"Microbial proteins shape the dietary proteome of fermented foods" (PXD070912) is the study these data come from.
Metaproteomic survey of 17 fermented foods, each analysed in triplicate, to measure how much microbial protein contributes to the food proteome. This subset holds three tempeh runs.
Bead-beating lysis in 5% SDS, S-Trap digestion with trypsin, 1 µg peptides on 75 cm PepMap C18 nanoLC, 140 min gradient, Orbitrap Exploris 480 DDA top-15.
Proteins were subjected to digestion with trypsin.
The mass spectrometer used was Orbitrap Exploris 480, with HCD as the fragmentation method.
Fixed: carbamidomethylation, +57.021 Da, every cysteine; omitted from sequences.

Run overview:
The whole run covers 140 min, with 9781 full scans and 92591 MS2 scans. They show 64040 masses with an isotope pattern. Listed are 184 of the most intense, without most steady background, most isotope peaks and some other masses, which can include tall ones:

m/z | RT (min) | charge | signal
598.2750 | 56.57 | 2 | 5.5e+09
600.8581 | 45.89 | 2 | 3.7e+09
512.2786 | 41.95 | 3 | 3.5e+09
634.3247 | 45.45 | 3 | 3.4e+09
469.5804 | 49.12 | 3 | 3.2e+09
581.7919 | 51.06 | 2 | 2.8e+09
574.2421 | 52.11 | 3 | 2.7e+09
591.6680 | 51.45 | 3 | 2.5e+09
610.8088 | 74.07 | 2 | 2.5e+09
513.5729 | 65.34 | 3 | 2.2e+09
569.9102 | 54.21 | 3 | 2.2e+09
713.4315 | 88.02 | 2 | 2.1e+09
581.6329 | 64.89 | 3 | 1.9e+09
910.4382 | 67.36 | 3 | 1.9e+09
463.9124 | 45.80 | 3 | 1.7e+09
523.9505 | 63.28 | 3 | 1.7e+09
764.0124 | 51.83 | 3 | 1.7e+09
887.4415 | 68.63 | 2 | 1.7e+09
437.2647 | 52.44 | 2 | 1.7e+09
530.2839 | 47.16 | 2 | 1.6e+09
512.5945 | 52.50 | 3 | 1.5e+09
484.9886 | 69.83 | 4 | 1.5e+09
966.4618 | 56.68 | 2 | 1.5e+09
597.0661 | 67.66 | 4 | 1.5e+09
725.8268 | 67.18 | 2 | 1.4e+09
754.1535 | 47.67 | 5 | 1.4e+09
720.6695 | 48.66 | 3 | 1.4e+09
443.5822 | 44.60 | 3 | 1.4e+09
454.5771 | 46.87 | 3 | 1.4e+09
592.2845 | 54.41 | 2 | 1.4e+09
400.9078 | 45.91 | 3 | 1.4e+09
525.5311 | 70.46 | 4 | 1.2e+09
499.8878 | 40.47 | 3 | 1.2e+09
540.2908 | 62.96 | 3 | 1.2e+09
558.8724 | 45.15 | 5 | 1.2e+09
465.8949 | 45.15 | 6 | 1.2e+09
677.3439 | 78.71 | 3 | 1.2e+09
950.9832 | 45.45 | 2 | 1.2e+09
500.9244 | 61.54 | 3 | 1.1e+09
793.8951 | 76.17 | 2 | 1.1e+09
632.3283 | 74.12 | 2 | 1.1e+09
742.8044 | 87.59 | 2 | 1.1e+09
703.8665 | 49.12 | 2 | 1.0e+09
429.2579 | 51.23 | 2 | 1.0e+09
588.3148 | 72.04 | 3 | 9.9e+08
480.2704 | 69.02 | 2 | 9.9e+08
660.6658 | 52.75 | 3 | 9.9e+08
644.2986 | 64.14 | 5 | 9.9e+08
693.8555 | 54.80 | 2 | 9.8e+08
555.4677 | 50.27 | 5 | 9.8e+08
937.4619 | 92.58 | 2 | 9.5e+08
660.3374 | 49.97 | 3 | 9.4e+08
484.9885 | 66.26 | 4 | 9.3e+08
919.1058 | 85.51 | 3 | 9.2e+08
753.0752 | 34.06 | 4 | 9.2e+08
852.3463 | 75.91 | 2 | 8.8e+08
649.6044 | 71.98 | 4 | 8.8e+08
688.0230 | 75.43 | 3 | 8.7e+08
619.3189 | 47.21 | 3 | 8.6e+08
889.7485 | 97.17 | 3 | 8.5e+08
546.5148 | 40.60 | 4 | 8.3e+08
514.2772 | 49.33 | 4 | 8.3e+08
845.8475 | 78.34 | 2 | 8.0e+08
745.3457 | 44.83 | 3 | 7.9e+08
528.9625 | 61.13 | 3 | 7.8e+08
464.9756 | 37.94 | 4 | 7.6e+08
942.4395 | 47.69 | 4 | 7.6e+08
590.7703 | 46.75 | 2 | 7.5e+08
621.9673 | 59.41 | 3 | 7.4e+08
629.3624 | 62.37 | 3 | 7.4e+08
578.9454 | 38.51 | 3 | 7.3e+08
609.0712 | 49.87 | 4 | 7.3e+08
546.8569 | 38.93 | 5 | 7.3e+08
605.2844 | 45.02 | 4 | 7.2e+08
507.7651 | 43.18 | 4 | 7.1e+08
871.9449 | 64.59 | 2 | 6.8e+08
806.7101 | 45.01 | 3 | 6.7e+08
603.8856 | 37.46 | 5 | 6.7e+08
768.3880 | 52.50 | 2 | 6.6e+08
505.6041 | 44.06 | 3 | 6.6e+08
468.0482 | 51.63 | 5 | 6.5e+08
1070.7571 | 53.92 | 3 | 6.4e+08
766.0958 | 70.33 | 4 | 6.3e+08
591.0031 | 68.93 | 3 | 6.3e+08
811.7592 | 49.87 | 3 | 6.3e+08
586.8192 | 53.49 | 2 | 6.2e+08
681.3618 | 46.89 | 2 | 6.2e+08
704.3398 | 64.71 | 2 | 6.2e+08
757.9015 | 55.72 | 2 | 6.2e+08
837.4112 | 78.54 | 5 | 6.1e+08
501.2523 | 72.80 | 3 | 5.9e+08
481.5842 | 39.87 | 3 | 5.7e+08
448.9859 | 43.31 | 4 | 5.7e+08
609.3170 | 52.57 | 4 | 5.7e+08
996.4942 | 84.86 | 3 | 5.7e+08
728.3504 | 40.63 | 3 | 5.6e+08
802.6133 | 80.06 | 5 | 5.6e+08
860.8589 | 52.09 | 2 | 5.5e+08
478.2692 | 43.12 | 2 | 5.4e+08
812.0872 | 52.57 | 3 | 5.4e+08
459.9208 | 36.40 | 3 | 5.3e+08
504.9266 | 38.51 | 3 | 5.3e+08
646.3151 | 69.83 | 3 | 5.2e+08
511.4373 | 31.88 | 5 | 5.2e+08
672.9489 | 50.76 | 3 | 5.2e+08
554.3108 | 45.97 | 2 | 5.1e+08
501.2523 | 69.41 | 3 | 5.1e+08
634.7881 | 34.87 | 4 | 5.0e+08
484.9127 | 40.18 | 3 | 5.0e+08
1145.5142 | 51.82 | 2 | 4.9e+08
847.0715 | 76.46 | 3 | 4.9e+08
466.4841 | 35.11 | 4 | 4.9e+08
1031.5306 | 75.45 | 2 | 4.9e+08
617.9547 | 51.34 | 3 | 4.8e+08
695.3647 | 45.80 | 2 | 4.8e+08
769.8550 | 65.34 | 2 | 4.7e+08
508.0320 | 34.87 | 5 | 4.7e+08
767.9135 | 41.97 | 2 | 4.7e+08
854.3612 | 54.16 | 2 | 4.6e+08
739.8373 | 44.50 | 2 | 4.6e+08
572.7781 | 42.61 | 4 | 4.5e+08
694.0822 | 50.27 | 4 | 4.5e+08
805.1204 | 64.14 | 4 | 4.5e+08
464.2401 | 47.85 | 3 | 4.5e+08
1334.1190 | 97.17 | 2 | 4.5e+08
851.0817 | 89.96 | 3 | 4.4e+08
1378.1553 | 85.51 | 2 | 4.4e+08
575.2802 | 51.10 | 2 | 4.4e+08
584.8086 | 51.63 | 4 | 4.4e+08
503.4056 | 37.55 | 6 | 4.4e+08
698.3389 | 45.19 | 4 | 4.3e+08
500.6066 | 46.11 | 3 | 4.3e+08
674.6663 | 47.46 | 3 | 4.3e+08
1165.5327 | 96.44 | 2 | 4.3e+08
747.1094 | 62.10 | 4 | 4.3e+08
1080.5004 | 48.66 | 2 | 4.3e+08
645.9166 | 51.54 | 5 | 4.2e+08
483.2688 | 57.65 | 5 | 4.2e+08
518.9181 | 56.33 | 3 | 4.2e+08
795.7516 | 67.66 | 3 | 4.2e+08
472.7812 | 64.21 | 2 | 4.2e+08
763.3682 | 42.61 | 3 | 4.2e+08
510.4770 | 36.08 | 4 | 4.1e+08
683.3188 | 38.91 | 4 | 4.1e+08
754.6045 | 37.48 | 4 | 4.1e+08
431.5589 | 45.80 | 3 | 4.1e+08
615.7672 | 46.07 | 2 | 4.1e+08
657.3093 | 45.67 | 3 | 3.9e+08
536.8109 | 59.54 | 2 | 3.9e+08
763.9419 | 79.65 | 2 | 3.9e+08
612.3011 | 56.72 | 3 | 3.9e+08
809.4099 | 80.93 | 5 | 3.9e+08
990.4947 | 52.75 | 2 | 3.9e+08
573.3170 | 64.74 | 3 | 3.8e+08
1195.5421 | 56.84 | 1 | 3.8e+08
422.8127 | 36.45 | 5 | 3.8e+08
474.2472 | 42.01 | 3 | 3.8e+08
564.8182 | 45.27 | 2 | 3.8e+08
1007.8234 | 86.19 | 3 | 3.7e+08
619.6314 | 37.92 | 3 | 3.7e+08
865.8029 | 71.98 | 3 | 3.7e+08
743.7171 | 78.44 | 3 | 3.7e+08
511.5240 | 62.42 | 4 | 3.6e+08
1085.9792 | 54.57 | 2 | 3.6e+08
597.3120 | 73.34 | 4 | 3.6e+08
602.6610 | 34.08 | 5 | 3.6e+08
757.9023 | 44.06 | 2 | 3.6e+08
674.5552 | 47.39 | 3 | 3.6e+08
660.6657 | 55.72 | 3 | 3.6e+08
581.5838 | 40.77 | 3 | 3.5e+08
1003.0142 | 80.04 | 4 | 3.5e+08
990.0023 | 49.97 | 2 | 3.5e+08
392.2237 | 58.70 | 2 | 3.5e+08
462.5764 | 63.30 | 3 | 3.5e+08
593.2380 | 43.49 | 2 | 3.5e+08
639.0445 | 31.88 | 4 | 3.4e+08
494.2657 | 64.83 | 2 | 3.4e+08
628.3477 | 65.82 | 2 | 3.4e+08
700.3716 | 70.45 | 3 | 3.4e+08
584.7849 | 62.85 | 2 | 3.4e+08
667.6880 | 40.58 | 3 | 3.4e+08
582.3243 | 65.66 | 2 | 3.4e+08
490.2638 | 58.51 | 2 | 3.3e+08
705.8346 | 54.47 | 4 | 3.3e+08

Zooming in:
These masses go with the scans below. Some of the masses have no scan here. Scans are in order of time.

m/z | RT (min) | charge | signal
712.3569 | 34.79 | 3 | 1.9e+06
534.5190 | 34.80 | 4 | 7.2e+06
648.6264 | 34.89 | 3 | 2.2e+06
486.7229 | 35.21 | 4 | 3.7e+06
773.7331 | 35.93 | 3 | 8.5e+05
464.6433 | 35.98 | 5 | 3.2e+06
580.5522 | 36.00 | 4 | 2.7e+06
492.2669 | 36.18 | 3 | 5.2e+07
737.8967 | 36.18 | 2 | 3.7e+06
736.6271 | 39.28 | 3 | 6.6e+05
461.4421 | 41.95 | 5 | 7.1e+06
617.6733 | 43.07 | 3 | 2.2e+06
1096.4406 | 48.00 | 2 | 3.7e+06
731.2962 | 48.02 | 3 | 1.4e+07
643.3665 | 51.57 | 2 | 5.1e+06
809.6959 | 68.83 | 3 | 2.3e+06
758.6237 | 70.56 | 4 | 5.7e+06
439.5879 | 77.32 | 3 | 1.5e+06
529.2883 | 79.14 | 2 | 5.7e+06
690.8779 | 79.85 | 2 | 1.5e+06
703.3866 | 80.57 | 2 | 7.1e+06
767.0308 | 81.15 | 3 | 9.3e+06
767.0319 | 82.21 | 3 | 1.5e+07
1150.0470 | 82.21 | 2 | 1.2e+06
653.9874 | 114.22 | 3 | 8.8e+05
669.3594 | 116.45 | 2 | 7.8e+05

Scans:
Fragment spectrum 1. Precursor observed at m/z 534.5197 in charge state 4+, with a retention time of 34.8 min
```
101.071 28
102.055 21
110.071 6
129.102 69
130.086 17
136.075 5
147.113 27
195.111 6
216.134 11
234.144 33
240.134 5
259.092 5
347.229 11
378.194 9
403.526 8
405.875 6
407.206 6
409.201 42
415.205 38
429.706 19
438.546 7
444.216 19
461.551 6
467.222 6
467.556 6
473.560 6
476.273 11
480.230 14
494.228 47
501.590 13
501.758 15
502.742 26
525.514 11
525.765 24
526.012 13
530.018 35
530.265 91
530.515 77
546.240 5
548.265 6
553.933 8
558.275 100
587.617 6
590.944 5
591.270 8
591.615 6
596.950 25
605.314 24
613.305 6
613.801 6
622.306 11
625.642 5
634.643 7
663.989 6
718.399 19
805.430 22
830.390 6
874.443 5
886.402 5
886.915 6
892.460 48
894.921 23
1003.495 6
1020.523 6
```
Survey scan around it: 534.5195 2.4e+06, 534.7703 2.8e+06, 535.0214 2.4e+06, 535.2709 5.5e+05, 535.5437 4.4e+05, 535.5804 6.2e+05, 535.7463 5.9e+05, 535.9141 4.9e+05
Best match: RREETGEEKQSSLEEISK (confidence 99%)
Marked peaks:
* 558.275 = b9++
* 530.265 = prec-NH3++++
* 530.515 = prec-NH3++++ isotope
* 129.102 = y1-H2O+
* 892.460 = y8+
* 494.228 = b8++
* 415.205 = b10+++
* 530.018 = prec-H2O++++
* 234.144 = y2+
* 101.071 = imm. Q
* 147.113 = y1+
* 596.950 = b15+++
* 605.314 = y5+
* 894.921 = b15++
* 805.430 = y7+
* 102.055 = imm. E
* 718.399 = y6+
* 444.216 = b11+++
* 429.706 = b7++
* 130.086 = y1-NH3+
* 501.758 = y9-H2O++
* 476.273 = y4+
* 347.229 = y3+
* 622.306 = b10++
* 216.134 = y2-H2O+
* 553.933 = b14+++
* 634.643 = b16+++
* 1020.523 = y9+
* 613.801 = b10-H2O++ isotope
* 613.305 = b10-H2O++
* 1003.495 = y9-NH3+
* 874.443 = y8-H2O+
* 259.092 = int EE
* 886.402 = b15-NH3++

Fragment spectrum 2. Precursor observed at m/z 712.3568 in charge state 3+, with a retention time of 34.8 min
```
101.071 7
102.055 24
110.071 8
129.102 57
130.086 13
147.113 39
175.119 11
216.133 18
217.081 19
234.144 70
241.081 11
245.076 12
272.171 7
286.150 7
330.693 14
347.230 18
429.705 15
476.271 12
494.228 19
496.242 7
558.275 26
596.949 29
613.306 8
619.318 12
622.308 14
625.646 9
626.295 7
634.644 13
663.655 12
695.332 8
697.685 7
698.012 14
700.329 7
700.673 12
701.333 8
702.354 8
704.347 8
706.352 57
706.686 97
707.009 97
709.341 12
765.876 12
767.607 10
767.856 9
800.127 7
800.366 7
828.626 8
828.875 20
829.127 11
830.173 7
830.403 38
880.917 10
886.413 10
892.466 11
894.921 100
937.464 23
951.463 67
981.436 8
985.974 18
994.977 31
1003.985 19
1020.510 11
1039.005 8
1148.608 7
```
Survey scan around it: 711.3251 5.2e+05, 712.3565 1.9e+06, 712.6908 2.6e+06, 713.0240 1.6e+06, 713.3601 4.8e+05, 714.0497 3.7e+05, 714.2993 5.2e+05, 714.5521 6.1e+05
Same neutral mass as scan 1, in a different charge state and at about the same time. The peaks in common include scan 1's b10++, b15++, y1+, y2+, y3+, y4+, y8+ and y9+.
Best match: RREETGEEKQSSLEEISK (confidence 99%)
Marked peaks:
* 894.921 = b15++
* 706.686 = prec-NH3+++
* 234.144 = y2+
* 951.463 = b16++
* 706.352 = prec-H2O+++
* 129.102 = y1-H2O+
* 147.113 = y1+
* 830.403 = b14++
* 994.977 = b17++
* 558.275 = b9++
* 102.055 = imm. E
* 494.228 = b8++
* 347.230 = y3+
* 216.133 = y2-H2O+
* 985.974 = b17-H2O++
* 429.705 = b7++
* 622.308 = b10++
* 130.086 = y1-NH3+
* 476.271 = y4+
* 709.341 = b12++
* 765.876 = b13++
* 892.466 = y8+
* 1020.510 = y9+
* 886.413 = b15-NH3++
* 613.306 = b10-H2O++
* 695.332 = y12-NH3++
* 1148.608 = y10+
* 700.329 = b12-H2O++
* 286.150 = b4++
* 101.071 = imm. Q

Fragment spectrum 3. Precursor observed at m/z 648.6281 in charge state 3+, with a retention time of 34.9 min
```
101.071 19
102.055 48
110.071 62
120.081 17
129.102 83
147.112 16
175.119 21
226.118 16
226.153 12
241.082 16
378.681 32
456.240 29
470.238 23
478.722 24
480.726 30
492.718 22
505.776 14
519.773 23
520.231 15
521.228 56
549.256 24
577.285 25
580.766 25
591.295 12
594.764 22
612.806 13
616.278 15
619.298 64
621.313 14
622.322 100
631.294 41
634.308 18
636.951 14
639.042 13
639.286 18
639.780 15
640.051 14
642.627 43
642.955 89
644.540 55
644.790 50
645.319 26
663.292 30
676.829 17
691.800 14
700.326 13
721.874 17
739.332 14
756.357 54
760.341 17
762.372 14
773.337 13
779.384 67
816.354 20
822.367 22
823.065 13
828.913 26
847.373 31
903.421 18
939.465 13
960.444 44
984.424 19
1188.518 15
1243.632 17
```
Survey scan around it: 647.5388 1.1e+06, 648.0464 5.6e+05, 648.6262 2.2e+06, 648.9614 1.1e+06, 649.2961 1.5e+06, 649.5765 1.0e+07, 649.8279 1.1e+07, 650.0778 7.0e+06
Best match: RVCESQSHGFHGLCNR (confidence 99%)
Marked peaks:
* 642.955 = prec-NH3+++
* 619.298 = y5+
* 110.071 = imm. H
* 521.228 = b9++
* 756.357 = y6+
* 102.055 = imm. E
* 960.444 = y8+
* 642.627 = prec-H2O+++
* 378.681 = y6++
* 847.373 = b7+
* 480.726 = y8++
* 663.292 = b11++
* 549.256 = y9++
* 492.718 = b8++
* 594.764 = b10++
* 175.119 = y1+
* 984.424 = b8+
* 101.071 = imm. Q
* 903.421 = y7+
* 760.341 = b6+
* 120.081 = b2-NH3++
* 1188.518 = b10+
* 691.800 = b12++
* 739.332 = y6-NH3+

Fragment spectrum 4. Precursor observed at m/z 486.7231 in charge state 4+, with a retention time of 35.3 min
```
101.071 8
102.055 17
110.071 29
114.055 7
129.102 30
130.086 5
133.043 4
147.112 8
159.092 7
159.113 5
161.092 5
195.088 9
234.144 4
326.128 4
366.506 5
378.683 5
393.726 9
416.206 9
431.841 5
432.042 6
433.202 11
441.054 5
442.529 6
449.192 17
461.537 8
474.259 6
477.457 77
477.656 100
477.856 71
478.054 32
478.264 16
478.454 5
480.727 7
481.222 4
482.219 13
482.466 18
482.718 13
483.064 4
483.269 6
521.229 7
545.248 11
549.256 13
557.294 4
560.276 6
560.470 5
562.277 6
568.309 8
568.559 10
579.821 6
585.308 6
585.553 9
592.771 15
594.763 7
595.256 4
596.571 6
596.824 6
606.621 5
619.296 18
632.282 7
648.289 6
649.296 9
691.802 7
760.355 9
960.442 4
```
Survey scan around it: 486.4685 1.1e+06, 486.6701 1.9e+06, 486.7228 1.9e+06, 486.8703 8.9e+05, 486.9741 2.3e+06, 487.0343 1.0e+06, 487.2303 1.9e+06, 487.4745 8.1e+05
Same neutral mass as scan 3, in a different charge state and at about the same time. Recurring here: that scan's b9++, b10++, b12++, y5+, y6++, y8+, y8++ and y9++.
Best match: RVCESQSHGFHGLCNR (confidence 99%)
Marked peaks:
* 110.071 = imm. H
* 482.466 = prec-NH3++++
* 619.296 = y5+
* 102.055 = imm. E
* 449.192 = y3+
* 592.771 = y10++
* 482.219 = prec-H2O++++
* 482.718 = prec-NH3++++ isotope
* 549.256 = y9++
* 545.248 = b4+
* 416.206 = b3+
* 101.071 = imm. Q
* 461.537 = b12+++
* 480.727 = y8++
* 521.229 = b9++
* 632.282 = b5+
* 691.802 = b12++
* 594.763 = b10++
* 562.277 = y4+
* 648.289 = y11-NH3++
* 442.529 = b11+++
* 378.683 = y6++
* 366.506 = y9+++
* 960.442 = y8+
* 133.043 = imm. C(cam)

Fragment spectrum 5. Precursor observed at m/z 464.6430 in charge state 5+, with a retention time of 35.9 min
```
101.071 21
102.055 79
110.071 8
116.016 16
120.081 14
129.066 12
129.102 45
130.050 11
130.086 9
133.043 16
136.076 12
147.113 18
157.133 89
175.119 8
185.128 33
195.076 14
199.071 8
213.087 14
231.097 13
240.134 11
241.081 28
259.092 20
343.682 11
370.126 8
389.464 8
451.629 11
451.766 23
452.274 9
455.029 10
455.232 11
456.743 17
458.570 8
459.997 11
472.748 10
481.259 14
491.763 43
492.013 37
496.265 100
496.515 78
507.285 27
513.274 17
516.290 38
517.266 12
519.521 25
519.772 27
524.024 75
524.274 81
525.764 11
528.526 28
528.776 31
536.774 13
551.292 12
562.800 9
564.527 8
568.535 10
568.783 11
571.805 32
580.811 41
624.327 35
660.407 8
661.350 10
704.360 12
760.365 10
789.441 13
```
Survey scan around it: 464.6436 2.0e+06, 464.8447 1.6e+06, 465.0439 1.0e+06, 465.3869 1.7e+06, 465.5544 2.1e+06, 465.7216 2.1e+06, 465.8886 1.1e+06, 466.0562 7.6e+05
Best match: ALQKIM(ox)ENQSEELEEKQKK (confidence 99%)
Marked peaks:
* 157.133 = a2+
* 102.055 = imm. E
* 129.102 = y1-H2O+
* 580.811 = y9++
* 516.290 = y8++
* 624.327 = y10++
* 185.128 = b2+
* 571.805 = y9-H2O++
* 507.285 = y8-H2O++
* 451.766 = y7++
* 101.071 = imm. Q
* 147.113 = y1+
* 536.774 = b9++
* 789.441 = y6+
* 472.748 = b8++
* 130.086 = y1-NH3+
* 660.407 = y5+

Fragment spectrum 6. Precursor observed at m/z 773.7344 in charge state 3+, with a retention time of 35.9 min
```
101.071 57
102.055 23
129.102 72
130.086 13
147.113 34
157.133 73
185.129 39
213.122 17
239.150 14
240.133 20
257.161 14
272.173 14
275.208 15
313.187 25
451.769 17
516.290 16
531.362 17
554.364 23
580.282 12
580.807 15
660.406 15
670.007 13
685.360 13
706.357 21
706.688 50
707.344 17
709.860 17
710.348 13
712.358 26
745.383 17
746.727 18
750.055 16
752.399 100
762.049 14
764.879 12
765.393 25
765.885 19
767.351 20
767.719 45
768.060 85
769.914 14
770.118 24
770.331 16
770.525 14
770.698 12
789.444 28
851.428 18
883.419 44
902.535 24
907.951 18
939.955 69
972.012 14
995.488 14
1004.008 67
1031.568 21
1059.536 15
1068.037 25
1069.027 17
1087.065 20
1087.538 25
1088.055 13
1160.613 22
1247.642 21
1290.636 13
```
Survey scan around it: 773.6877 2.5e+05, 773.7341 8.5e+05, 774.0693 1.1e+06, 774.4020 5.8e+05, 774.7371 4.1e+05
Same neutral mass as scan 5, at another charge and at about the same time. The peaks in common include that scan's b2+, y1+, y5+, y6+, y7++, y8++ and y9++.
Best match: ALQKIM(ox)ENQSEELEEKQKK (confidence 99%)
Marked peaks:
* 752.399 = prec-CH4SO+++
* 768.060 = prec-NH3+++
* 157.133 = a2+
* 129.102 = y1-H2O+
* 939.955 = y15++
* 1004.008 = y16++
* 101.071 = imm. Q
* 767.719 = prec-H2O+++
* 883.419 = y14++
* 185.129 = b2+
* 147.113 = y1+
* 789.444 = y6+
* 712.358 = y17+++
* 1068.037 = y17++
* 313.187 = b3+
* 902.535 = y7+
* 554.364 = b5+
* 102.055 = imm. E
* 1160.613 = y9+
* 1247.642 = y10+
* 1031.568 = y8+
* 1087.065 = b18++
* 765.885 = b13++
* 531.362 = y4+
* 451.769 = y7++
* 745.383 = y12++
* 750.055 = y18+++
* 516.290 = y8++
* 1059.536 = y17-NH3++
* 580.807 = y9++
* 275.208 = y2+
* 660.406 = y5+
* 972.012 = y16-CH4SO++
* 257.161 = int QK
* 995.488 = y16-NH3++
* 130.086 = y1-NH3+
* 580.282 = b10++

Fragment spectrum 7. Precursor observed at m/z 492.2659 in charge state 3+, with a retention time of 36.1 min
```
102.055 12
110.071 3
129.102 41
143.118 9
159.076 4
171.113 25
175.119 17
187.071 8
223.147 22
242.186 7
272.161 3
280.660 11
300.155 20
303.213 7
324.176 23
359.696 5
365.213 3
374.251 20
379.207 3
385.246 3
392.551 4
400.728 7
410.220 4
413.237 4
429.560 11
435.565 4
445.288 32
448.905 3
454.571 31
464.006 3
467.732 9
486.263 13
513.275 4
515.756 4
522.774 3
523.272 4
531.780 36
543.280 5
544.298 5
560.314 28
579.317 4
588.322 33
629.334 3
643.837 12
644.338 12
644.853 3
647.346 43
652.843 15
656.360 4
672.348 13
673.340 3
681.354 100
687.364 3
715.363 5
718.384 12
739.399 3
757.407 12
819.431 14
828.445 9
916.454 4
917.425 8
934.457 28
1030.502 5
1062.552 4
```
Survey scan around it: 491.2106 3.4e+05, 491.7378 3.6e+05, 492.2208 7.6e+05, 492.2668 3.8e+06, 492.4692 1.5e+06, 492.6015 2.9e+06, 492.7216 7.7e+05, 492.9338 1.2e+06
Best match: LGELKDTASDAAKR (confidence 99%)
Marked peaks:
* 681.354 = y13++
* 647.346 = y6+
* 531.780 = y10++
* 588.322 = y11++
* 445.288 = y4+
* 454.571 = y13+++
* 560.314 = y5+
* 934.457 = y9+
* 171.113 = b2+
* 324.176 = y6++
* 223.147 = y4++
* 300.155 = b3+
* 374.251 = y3+
* 175.119 = y1+
* 652.843 = y12++
* 819.431 = y8+
* 672.348 = y13-H2O++
* 486.263 = prec-H2O+++
* 718.384 = y7+
* 644.338 = y12-H2O++ isotope
* 643.837 = y12-H2O++
* 102.055 = imm. E
* 757.407 = b7+
* 280.660 = y5++
* 467.732 = y9++
* 828.445 = b8+
* 143.118 = a2+
* 917.425 = y9-NH3+
* 187.071 = int GE
* 303.213 = y2+
* 242.186 = int LK
* 1030.502 = b10+
* 359.696 = y7++
* 413.237 = b4+
* 579.317 = y11-H2O++
* 515.756 = b10++
* 410.220 = y8++
* 159.076 = int AS
* 1062.552 = y10+
* 435.565 = y12+++
* 916.454 = y9-H2O+
* 392.551 = y11+++
* 523.272 = y10-NH3++
* 656.360 = b6+
* 522.774 = y10-H2O++
* 272.161 = a3+
* 629.334 = y6-H2O+
* 385.246 = a4+
* 379.207 = b7++
* 739.399 = b7-H2O+

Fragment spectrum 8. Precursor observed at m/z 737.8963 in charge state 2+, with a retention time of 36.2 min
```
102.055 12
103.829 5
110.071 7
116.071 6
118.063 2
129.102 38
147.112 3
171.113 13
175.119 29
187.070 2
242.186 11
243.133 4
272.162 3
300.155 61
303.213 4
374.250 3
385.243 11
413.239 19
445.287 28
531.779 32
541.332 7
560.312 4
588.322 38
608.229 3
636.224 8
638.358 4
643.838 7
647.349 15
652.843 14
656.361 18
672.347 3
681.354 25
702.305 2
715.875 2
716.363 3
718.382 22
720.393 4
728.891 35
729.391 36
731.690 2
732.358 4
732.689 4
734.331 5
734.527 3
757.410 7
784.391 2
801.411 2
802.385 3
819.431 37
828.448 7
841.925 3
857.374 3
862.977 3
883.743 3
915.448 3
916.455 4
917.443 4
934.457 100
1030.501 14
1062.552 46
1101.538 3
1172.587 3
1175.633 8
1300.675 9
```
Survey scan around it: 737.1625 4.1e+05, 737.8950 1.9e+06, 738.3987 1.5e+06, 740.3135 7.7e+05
Same neutral mass as scan 7, in a different charge state and at about the same time. Recurring here: that scan's y7+, y8+, y9+, y10+, y10++, y11++, y12++ and y13++.
Best match: LGELKDTASDAAKR (confidence 99%)
Marked peaks:
* 934.457 = y9+
* 300.155 = b3+
* 1062.552 = y10+
* 588.322 = y11++
* 819.431 = y8+
* 729.391 = prec-H2O++ isotope
* 728.891 = prec-H2O++
* 531.779 = y10++
* 175.119 = y1+
* 445.287 = y4+
* 681.354 = y13++
* 718.382 = y7+
* 413.239 = b4+
* 656.361 = b6+
* 647.349 = y6+
* 652.843 = y12++
* 1030.501 = b10+
* 171.113 = b2+
* 102.055 = imm. E
* 385.243 = a4+
* 242.186 = int LK
* 1300.675 = b13+
* 1175.633 = y11+
* 541.332 = b5+
* 643.838 = y12-H2O++
* 757.410 = b7+
* 828.448 = b8+
* 243.133 = int EL
* 560.312 = y5+
* 303.213 = y2+
* 916.455 = y9-H2O+
* 272.162 = a3+
* 672.347 = y13-H2O++
* 1101.538 = b11+
* 374.250 = y3+
* 1172.587 = b12+
* 187.070 = int GE

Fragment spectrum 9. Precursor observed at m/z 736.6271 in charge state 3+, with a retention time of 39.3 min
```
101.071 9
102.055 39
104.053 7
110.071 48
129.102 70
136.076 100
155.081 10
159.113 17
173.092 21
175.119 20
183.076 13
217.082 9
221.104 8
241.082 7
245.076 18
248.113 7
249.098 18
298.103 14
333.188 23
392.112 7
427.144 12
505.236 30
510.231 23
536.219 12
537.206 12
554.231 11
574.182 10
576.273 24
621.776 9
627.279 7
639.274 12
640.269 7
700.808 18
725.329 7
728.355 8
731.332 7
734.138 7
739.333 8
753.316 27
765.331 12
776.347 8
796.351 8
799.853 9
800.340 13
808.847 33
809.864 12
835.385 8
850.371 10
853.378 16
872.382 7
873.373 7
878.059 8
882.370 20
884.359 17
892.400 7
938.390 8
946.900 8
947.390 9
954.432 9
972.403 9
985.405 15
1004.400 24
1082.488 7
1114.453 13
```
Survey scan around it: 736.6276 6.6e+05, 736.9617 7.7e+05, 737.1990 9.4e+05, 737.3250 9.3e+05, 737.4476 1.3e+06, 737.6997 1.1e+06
Best match: EADEM(ox)SESAKETMNEGYDR (confidence 99%)
Marked peaks:
* 136.076 = imm. Y
* 102.055 = a1+
* 808.847 = y14++
* 753.316 = y6+
* 1004.400 = y17++
* 510.231 = y4+
* 173.092 = a2+
* 882.370 = y15++
* 175.119 = y1+
* 700.808 = y12++
* 245.076 = int DE
* 884.359 = y7+
* 985.405 = y8+
* 298.103 = b3-H2O+
* 1114.453 = y9+
* 800.340 = y14-NH3++
* 183.076 = b2-H2O+
* 639.274 = y5+
* 765.331 = y13++
* 427.144 = b4-H2O+
* 574.182 = b5-H2O+
* 850.371 = y15-CH4SO++
* 217.082 = int SE
* 972.403 = y17-CH4SO++
* 621.776 = y10++
* 104.053 = imm. M
* 392.112 = int DEM(ox)

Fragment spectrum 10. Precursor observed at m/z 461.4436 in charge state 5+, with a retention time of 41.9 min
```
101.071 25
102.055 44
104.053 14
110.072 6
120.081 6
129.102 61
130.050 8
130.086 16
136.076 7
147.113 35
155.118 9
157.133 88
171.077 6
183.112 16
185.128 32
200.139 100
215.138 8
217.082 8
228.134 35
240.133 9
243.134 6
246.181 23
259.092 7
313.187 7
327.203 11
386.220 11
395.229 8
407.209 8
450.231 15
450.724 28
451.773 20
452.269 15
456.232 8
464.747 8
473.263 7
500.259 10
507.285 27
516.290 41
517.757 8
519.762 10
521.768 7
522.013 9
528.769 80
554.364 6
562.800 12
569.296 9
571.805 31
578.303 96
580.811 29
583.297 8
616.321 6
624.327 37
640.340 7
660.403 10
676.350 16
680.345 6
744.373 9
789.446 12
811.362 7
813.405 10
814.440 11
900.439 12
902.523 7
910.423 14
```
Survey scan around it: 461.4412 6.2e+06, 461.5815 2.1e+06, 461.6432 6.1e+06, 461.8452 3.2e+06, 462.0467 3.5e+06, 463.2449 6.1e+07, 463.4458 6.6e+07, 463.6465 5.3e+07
Relative to scan 5, the neutral mass is about 16.00 Da lighter. Shared peaks include that scan's b2+, y1+, y5+, y6+, y7++, y8++, y9++ and y10++. Moved by the same mass, divided by the ion's charge: that scan's b8++ to 464.747.
Best match: ALQKIMENQSEELEEKQKK (confidence 99%)
Marked peaks:
* 157.133 = a2+
* 129.102 = y1-H2O+
* 102.055 = imm. E
* 516.290 = y8++
* 624.327 = y10++
* 147.113 = y1+
* 185.128 = b2+
* 571.805 = y9-H2O++
* 580.811 = y9++
* 507.285 = y8-H2O++
* 101.071 = imm. Q
* 451.773 = y7++
* 130.086 = y1-NH3+
* 104.053 = imm. M
* 789.446 = y6+
* 386.220 = y6-H2O++
* 814.440 = b7+
* 660.403 = y5+
* 215.138 = int EL-CO
* 456.232 = b8-NH3++
* 217.082 = int SE
* 464.747 = b8++
* 395.229 = y6++
* 259.092 = int EE
* 313.187 = b3+
* 902.523 = y7+
* 554.364 = b5+
* 243.134 = int EL

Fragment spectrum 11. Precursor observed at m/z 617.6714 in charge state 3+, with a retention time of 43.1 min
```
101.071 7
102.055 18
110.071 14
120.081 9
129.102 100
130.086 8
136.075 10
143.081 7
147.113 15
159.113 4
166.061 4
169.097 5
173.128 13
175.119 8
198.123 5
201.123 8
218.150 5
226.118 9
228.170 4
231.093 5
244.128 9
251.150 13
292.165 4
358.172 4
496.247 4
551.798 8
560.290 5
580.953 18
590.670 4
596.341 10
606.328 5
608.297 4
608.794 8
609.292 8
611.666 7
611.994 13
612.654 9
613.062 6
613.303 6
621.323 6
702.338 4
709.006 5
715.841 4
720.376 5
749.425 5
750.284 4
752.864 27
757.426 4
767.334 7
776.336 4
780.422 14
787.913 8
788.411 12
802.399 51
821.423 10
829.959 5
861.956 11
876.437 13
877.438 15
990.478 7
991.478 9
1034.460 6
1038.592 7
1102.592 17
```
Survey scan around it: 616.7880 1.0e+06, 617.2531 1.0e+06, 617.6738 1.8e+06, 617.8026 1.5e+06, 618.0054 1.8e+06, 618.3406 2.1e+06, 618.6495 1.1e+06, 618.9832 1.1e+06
Best match: KYTEVKPALTNM(ox)VAAAK (confidence 99%)
Marked peaks:
* 129.102 = y1-H2O+
* 102.055 = imm. E
* 1102.592 = y11+
* 147.113 = y1+
* 780.422 = y15++
* 611.994 = prec-NH3+++
* 861.956 = y16++
* 596.341 = prec-CH4SO+++
* 136.075 = imm. Y
* 821.423 = y8+
* 551.798 = y11++
* 130.086 = y1-NH3+
* 201.123 = y2-NH3+
* 611.666 = prec-H2O+++
* 1038.592 = y11-CH4SO+
* 621.323 = b5+
* 749.425 = b6+
* 720.376 = y7+
* 218.150 = y2+
* 606.328 = y6+
* 829.959 = y16-CH4SO++
* 292.165 = b2+

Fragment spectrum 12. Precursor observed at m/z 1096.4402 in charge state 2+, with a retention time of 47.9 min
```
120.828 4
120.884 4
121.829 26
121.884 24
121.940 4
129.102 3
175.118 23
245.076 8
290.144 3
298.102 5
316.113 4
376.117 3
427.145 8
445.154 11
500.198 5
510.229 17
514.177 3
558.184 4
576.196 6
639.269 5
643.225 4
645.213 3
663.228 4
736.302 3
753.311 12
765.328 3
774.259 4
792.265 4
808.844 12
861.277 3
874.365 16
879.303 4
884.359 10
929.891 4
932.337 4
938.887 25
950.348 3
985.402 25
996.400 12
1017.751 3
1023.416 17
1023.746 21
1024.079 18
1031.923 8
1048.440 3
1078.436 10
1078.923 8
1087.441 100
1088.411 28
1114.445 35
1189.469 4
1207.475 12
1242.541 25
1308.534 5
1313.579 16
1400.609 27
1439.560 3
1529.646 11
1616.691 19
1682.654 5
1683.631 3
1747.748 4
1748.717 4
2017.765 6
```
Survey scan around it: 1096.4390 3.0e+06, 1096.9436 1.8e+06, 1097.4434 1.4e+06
Compared with scan 9, the neutral mass is about 15.99 Da lighter. Recurring here: scan 9's y4+, y5+, y6+, y7+, y8+, y9+, y13++ and y14++. Shifted by that mass, divided by the ion's charge: that scan's y15++ to 874.365, y17++ to 996.400.
Best match: EADEMSESAKETMNEGYDR (confidence 99%)
Marked peaks:
* 1087.441 = prec-H2O++
* 1114.445 = y9+
* 1400.609 = y12+
* 985.402 = y8+
* 938.887 = y16++
* 1242.541 = y10+
* 175.118 = y1+
* 1616.691 = y14+
* 1023.416 = y18-NH3++
* 510.229 = y4+
* 1313.579 = y11+
* 874.365 = y15++
* 996.400 = y17++
* 808.844 = y14++
* 1207.475 = b11+
* 753.311 = y6+
* 445.154 = b4+
* 1529.646 = y13+
* 884.359 = y7+
* 1078.436 = b10+
* 245.076 = int DE
* 1031.923 = y18++
* 427.145 = b4-H2O+
* 2017.765 = b18+
* 576.196 = b5+
* 1682.654 = b15+
* 1308.534 = b12+
* 298.102 = b3-H2O+
* 639.269 = y5+
* 663.228 = b6+
* 316.113 = b3+
* 774.259 = b7-H2O+
* 932.337 = b9-H2O+
* 792.265 = b7+
* 558.184 = b5-H2O+
* 929.891 = y16-H2O++
* 879.303 = b8+
* 1189.469 = b11-H2O+
* 645.213 = b6-H2O+
* 950.348 = b9+
* 290.144 = y2+
* 1439.560 = b13+
* 376.117 = int DEM
* 765.328 = y13++

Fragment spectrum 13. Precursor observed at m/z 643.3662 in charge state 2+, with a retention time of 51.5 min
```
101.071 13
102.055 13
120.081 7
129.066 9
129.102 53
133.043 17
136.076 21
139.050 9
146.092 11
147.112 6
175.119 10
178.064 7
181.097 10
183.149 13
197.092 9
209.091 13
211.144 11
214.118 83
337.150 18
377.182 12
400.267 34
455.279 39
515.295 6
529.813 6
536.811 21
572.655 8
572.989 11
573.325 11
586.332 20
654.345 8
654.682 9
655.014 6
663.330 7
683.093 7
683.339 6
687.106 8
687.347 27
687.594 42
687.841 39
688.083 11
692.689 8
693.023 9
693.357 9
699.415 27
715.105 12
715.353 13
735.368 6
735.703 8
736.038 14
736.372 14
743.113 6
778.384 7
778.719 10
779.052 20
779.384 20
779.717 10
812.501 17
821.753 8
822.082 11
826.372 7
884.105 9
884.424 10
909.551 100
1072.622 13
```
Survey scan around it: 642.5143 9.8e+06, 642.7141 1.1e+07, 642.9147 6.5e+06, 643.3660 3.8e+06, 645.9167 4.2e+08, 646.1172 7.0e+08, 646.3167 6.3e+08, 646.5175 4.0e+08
Best match: VNYPIIADPKR (confidence 99%)
Marked peaks:
* 909.551 = y8+
* 214.118 = b2+
* 455.279 = y8++
* 400.267 = y3+
* 699.415 = y6+
* 536.811 = y9++
* 136.076 = imm. Y
* 586.332 = y5+
* 812.501 = y7+
* 1072.622 = y9+
* 377.182 = b3+
* 175.119 = y1+
* 197.092 = b2-NH3+
* 515.295 = y4+

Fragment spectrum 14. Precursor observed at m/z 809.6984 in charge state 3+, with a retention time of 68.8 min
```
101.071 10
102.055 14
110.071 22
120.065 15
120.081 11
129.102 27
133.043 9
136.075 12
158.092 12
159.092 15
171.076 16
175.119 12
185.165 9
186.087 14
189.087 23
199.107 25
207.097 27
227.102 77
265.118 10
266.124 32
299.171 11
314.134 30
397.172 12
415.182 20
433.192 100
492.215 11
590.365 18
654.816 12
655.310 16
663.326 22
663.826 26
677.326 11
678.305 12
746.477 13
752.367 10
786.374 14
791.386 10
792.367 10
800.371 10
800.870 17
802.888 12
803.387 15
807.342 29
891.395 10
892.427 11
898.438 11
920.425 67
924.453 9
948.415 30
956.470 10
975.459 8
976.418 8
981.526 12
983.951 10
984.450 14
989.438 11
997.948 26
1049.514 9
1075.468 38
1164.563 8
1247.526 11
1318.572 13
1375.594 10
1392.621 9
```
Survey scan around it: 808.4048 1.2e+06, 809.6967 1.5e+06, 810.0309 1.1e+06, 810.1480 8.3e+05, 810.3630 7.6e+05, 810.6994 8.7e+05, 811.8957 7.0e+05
Best match: AGHPEWELPDDAGKYNDVPEST (confidence 99%)
Marked peaks:
* 433.192 = y4+
* 227.102 = int PE
* 920.425 = b8+
* 266.124 = b3+
* 314.134 = int PES
* 948.415 = b17++
* 807.342 = b7+
* 207.097 = y2+
* 997.948 = b18++
* 199.107 = int PE-CO
* 189.087 = y2-H2O+
* 110.071 = imm. H
* 415.182 = y4-H2O+
* 655.310 = int PEWEL
* 159.092 = imm. W
* 120.065 = y1+
* 102.055 = y1-H2O+
* 1318.572 = b12+
* 678.305 = b6+
* 136.075 = imm. Y
* 989.438 = b18-NH3++
* 1247.526 = b11+
* 892.427 = a8+
* 492.215 = b5+
* 101.071 = a2+
* 1375.594 = b13+

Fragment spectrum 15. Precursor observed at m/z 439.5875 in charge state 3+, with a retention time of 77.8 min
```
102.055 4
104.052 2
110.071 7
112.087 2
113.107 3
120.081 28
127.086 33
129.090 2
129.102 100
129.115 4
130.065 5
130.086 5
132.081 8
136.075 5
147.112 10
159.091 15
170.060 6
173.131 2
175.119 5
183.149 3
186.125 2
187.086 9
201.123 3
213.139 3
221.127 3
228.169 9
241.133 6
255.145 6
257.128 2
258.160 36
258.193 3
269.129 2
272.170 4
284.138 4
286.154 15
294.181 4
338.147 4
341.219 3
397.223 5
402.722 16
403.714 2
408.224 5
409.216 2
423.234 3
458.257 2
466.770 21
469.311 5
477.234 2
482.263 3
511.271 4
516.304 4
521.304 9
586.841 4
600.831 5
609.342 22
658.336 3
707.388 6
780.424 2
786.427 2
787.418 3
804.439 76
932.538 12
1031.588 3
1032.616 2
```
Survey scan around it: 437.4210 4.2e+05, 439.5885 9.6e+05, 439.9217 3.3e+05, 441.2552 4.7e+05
Best match: VWVKPWLNFK (confidence 99%)
Marked peaks:
* 129.102 = y1-H2O+
* 804.439 = y6+
* 258.160 = a2+
* 120.081 = imm. F
* 609.342 = y9++
* 466.770 = y7++
* 402.722 = y6++
* 286.154 = b2+
* 159.091 = imm. W
* 932.538 = y7+
* 147.112 = y1+
* 228.169 = int VK
* 521.304 = y4+
* 707.388 = y5+
* 600.831 = y9-NH3++
* 130.086 = y1-NH3+
* 408.224 = y3+
* 397.223 = int PWL
* 284.138 = int PW
* 294.181 = y2+
* 516.304 = y8++
* 1031.588 = y8+
* 787.418 = y6-NH3+
* 658.336 = int PWLNF
* 458.257 = y7-NH3++

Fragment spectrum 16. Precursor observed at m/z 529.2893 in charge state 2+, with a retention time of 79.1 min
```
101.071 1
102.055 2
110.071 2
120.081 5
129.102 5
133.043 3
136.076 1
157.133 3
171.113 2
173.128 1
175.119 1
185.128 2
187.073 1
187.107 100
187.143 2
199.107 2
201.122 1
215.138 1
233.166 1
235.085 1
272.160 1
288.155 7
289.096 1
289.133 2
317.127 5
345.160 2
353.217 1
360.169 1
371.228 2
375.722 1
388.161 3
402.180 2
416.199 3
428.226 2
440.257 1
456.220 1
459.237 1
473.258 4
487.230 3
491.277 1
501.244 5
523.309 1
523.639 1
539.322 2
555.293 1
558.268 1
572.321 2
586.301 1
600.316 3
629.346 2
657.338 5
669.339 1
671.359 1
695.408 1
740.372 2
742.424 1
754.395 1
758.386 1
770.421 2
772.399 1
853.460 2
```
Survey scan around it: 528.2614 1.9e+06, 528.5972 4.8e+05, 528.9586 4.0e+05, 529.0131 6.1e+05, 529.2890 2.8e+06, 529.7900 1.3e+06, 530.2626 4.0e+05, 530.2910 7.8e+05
Best match: LACGVVGLTPA (confidence 99%)
Marked peaks:
* 187.107 = y2+
* 288.155 = y3+
* 501.244 = b5+
* 657.338 = b7+
* 317.127 = int CGV
* 388.161 = int ACGV
* 133.043 = imm. C(cam)
* 157.133 = a2+
* 600.316 = b6+
* 402.180 = b4+
* 185.128 = b2+
* 770.421 = b8+
* 345.160 = b3+
* 629.346 = a7+
* 187.143 = int LT-CO
* 199.107 = int TP
* 572.321 = a6+
* 853.460 = b9-H2O+
* 371.228 = int VGLT
* 171.113 = int GL
* 539.322 = y6-H2O+
* 272.160 = int GLT
* 215.138 = int LT
* 695.408 = y8-H2O+
* 289.096 = int ACG
* 742.424 = a8+

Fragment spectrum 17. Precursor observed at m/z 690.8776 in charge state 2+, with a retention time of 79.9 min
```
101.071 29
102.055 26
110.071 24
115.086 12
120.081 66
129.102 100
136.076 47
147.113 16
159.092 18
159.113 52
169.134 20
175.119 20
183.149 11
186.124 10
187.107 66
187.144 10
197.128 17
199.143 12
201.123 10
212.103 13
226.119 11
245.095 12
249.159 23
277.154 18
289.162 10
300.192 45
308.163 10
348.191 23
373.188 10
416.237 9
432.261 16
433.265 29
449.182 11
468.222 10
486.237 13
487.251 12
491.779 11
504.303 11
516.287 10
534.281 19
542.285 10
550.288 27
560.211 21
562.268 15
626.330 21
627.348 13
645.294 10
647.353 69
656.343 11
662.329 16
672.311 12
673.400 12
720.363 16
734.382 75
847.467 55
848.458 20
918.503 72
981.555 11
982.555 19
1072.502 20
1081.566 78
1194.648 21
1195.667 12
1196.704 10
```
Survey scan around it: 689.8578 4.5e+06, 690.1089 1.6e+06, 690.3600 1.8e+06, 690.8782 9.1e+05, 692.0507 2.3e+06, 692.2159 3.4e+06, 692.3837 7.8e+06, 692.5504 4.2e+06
Best match: SVIYALSPFQQK (confidence 99%)
Marked peaks:
* 129.102 = y1-H2O+
* 1081.566 = y9+
* 734.382 = y6+
* 918.503 = y8+
* 647.353 = y5+
* 120.081 = imm. F
* 187.107 = b2+
* 847.467 = y7+
* 159.113 = a2+
* 136.076 = imm. Y
* 300.192 = b3+
* 101.071 = imm. Q
* 348.191 = int IYA
* 249.159 = int IY-CO
* 1194.648 = y10+
* 277.154 = int IY
* 147.113 = y1+
* 201.123 = int LS
* 373.188 = int PFQ

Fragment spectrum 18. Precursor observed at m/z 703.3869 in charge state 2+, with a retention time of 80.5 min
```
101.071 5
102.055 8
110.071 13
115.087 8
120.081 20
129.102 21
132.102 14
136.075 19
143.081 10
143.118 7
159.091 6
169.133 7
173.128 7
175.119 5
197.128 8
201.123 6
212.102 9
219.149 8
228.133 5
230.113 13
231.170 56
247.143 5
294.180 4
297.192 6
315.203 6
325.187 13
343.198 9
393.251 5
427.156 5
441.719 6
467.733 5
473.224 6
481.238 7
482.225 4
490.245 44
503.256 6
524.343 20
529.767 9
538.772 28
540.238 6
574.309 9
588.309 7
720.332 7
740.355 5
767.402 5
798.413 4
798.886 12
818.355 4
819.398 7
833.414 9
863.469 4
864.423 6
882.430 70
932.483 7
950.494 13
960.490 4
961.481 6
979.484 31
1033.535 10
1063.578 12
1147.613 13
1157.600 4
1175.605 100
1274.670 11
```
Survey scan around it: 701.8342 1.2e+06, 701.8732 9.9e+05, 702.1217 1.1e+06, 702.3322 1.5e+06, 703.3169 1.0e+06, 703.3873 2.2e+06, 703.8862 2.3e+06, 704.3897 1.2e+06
Best match: AASILSSHDPPVVL (confidence 99%)
Marked peaks:
* 1175.605 = b12+
* 882.430 = b9+
* 231.170 = y2+
* 490.245 = b10++
* 979.484 = b10+
* 538.772 = b11++
* 524.343 = y5+
* 132.102 = y1+
* 1147.613 = a12+
* 950.494 = y9+
* 110.071 = imm. H
* 230.113 = b3+
* 325.187 = b4-H2O+
* 1063.578 = y10+
* 1274.670 = b13+
* 143.081 = b2+
* 529.767 = b11-H2O++
* 212.102 = b3-H2O+
* 343.198 = b4+
* 115.087 = a2+
* 197.128 = int PV
* 169.133 = int PV-CO
* 588.309 = b12++
* 173.128 = int SI-CO
* 932.483 = y9-H2O+
* 481.238 = b10-H2O++
* 864.423 = b9-H2O+
* 315.203 = a4+
* 441.719 = b9++
* 961.481 = b10-H2O+
* 201.123 = int SI
* 767.402 = b8+
* 427.156 = int SSHD
* 393.251 = int PPVV
* 1157.600 = b12-H2O+
* 863.469 = y8+
* 294.180 = int PPV

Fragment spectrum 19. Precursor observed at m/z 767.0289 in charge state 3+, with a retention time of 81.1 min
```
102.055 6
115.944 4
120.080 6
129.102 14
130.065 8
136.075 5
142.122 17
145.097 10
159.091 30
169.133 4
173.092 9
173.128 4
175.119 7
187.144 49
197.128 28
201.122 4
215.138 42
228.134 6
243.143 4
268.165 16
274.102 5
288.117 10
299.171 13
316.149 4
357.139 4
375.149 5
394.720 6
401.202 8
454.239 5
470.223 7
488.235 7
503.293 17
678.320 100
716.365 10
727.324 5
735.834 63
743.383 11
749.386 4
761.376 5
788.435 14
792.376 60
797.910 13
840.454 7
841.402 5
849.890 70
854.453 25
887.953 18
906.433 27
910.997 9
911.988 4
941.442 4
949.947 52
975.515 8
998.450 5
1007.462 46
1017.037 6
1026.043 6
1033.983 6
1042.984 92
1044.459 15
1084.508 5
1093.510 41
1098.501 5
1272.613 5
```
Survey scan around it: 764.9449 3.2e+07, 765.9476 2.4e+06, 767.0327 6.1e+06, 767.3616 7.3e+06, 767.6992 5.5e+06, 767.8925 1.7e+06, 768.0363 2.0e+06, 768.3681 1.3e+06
Best match: ITADSLDLDGYTMDEALGSRR (confidence 90%)
Marked peaks:
* 678.320 = y12++
* 1042.984 = y19++
* 849.890 = y15++
* 735.834 = y13++
* 792.376 = y14++
* 949.947 = y17++
* 187.144 = a2+
* 1007.462 = y18++
* 215.138 = b2+
* 1093.510 = y20++
* 197.128 = b2-H2O+
* 906.433 = y16++
* 268.165 = b3-H2O+
* 788.435 = y7+
* 288.117 = int TAD
* 145.097 = int TA-CO
* 173.092 = int TA
* 401.202 = b4+
* 175.119 = y1+
* 470.223 = b5-H2O+
* 488.235 = b5+
* 394.720 = y7++
* 102.055 = imm. E
* 1033.983 = y19-H2O++
* 136.075 = imm. Y
* 1084.508 = y20-H2O++
* 998.450 = y18-H2O++
* 274.102 = int ADS
* 727.324 = y13-NH3++
* 375.149 = int TADS
* 941.442 = y17-NH3++
* 201.122 = int SL
* 316.149 = int DSL
* 173.128 = int SL-CO

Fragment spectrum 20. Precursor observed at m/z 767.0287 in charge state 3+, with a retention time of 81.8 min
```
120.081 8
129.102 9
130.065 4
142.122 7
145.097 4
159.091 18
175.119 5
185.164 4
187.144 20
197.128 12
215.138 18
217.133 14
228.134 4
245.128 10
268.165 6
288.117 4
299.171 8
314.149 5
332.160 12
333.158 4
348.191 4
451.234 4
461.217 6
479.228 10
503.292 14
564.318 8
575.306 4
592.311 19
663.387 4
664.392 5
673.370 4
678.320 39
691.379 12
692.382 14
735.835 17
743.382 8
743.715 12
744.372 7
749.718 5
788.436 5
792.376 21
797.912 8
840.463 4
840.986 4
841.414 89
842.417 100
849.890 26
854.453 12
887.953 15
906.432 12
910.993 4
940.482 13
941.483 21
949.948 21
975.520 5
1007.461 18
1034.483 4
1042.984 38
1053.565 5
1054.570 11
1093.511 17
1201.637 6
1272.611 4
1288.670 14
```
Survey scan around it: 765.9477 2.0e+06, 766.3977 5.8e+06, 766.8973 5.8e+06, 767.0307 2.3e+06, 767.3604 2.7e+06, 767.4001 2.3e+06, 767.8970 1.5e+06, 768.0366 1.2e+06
Same precursor as scan 19. Recurring here: scan 19's y13++, y14++, y15++, y16++, y17++, y18++, y19++ and y20++.
Best match: ITADSLDLDGYTMDEALGSRR (confidence 90%)
Marked peaks:
* 678.320 = y12++
* 1042.984 = y19++
* 849.890 = y15++
* 949.948 = y17++
* 792.376 = y14++
* 187.144 = a2+
* 1007.461 = y18++
* 215.138 = b2+
* 735.835 = y13++
* 1093.511 = y20++
* 906.432 = y16++
* 197.128 = b2-H2O+
* 268.165 = b3-H2O+
* 175.119 = y1+
* 788.436 = y7+
* 288.117 = int TAD

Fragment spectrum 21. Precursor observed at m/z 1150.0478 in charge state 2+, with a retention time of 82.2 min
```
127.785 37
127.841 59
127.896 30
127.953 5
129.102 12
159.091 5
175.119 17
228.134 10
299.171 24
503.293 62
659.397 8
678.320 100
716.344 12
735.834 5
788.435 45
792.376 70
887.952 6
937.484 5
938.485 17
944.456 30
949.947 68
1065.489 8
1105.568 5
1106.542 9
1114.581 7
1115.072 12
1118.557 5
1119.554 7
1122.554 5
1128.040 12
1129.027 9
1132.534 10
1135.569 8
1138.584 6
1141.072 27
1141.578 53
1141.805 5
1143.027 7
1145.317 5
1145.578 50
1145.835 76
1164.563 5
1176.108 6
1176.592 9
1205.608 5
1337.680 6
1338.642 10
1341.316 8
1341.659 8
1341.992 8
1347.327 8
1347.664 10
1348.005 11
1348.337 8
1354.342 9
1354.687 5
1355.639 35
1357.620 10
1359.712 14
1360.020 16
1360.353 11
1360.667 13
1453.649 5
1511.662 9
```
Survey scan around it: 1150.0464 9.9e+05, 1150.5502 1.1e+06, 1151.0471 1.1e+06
Same neutral mass as scan 19, in a different charge state. Shared peaks include that scan's y1+, y7+, y12++, y13++, y14++ and y17++.
Best match: ITADSLDLDGYTMDEALGSRR (confidence 90%)
Marked peaks:
* 678.320 = y12++
* 792.376 = y14++
* 949.947 = y17++
* 788.435 = y7+
* 1355.639 = y12+
* 944.456 = b9+
* 175.119 = y1+
* 716.344 = b7+
* 1511.662 = b14+
* 659.397 = y6+
* 735.834 = y13++
* 1453.649 = y13-NH3+

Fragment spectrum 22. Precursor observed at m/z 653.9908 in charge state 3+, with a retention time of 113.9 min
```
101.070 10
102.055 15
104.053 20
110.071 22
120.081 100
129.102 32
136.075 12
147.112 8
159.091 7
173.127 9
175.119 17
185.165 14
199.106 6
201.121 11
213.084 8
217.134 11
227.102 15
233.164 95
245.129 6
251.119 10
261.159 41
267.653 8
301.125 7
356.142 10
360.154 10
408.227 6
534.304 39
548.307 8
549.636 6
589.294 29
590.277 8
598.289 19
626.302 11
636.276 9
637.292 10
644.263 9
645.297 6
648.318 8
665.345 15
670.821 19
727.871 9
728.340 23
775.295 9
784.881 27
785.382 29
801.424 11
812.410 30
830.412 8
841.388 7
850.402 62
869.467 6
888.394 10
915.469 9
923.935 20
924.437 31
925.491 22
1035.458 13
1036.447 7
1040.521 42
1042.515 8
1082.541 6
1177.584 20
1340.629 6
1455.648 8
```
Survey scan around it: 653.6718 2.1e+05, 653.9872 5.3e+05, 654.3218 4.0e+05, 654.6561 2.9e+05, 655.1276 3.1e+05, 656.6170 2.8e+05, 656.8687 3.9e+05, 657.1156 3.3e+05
Best match: LFMLDYHDIFMPYVR (confidence 99%)
Marked peaks:
* 120.081 = imm. F
* 233.164 = a2+
* 850.402 = y13++
* 1040.521 = y8+
* 261.159 = b2+
* 534.304 = y4+
* 924.437 = y14++ isotope
* 812.410 = y6+
* 589.294 = y9++
* 785.382 = y12++ isotope
* 784.881 = y12++
* 728.340 = y11++
* 925.491 = y7+
* 110.071 = imm. H
* 1177.584 = y9+
* 104.053 = imm. M
* 923.935 = y14++
* 670.821 = y10++
* 175.119 = y1+
* 665.345 = y5+
* 1035.458 = b8+
* 136.075 = imm. Y
* 267.653 = y4++
* 841.388 = y13-H2O++
* 245.129 = int ML
* 1340.629 = y10+

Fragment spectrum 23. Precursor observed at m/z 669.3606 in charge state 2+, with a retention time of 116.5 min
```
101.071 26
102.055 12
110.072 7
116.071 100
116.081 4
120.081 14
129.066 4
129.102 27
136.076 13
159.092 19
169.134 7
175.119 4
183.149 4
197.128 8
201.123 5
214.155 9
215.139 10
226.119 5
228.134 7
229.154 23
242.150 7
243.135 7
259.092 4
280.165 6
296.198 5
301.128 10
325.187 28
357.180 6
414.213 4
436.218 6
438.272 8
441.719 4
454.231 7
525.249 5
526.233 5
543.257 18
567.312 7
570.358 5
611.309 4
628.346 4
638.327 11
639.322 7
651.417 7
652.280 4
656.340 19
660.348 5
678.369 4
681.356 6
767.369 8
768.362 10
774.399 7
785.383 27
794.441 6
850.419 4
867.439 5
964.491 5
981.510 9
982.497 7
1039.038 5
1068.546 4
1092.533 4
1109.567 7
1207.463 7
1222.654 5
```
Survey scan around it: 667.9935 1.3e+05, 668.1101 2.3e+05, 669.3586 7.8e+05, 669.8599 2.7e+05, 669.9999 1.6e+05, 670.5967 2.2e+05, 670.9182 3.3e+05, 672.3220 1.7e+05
Best match: EIWNIEPVQLP (confidence 99%)
Marked peaks:
* 116.071 = y1+
* 325.187 = int PVQ
* 785.383 = b6+
* 101.071 = imm. Q
* 229.154 = y2+
* 656.340 = b5+
* 159.092 = imm. W
* 543.257 = b4+
* 102.055 = a1+
* 638.327 = b5-H2O+
* 215.139 = a2+
* 301.128 = int WN
* 768.362 = b6-NH3+
* 214.155 = int QL-CO
* 981.510 = b8+
* 767.369 = b6-H2O+
* 197.128 = int PV
* 438.272 = y4-H2O+
* 454.231 = int NIEP
* 169.134 = int PV-CO
* 243.135 = b2+
* 242.150 = int QL
* 228.134 = int NI
* 639.322 = b5-NH3+
* 1109.567 = b9+
* 357.180 = int NIE
* 526.233 = b4-NH3+
* 964.491 = b8-NH3+
* 660.348 = prec-H2O++
* 525.249 = b4-H2O+
* 1222.654 = b10+
* 414.213 = int IWN
* 628.346 = a5+
* 1092.533 = b9-NH3+

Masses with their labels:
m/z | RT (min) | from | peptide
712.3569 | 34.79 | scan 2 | RREETGEEKQSSLEEISK
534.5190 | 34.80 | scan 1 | RREETGEEKQSSLEEISK
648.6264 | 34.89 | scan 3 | RVCESQSHGFHGLCNR
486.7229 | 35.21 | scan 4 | RVCESQSHGFHGLCNR
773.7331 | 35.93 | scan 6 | ALQKIM(ox)ENQSEELEEKQKK
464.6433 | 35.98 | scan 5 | ALQKIM(ox)ENQSEELEEKQKK
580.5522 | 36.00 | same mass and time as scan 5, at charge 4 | ALQKIM(ox)ENQSEELEEKQKK
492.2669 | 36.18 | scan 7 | LGELKDTASDAAKR
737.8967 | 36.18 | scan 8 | LGELKDTASDAAKR
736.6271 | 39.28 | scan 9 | EADEM(ox)SESAKETMNEGYDR
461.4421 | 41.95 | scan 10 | ALQKIMENQSEELEEKQKK
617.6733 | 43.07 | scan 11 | KYTEVKPALTNM(ox)VAAAK
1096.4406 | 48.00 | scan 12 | EADEMSESAKETMNEGYDR
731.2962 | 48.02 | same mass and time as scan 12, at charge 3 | EADEMSESAKETMNEGYDR
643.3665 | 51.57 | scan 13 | VNYPIIADPKR
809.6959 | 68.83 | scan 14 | AGHPEWELPDDAGKYNDVPEST
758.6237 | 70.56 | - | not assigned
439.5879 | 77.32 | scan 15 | VWVKPWLNFK
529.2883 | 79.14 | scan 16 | LACGVVGLTPA
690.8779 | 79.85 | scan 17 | SVIYALSPFQQK
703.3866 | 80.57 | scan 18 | AASILSSHDPPVVL
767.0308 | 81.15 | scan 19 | ITADSLDLDGYTMDEALGSRR
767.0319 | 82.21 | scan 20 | ITADSLDLDGYTMDEALGSRR
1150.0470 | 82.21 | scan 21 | ITADSLDLDGYTMDEALGSRR
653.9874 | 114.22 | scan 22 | LFMLDYHDIFMPYVR
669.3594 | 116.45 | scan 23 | EIWNIEPVQLP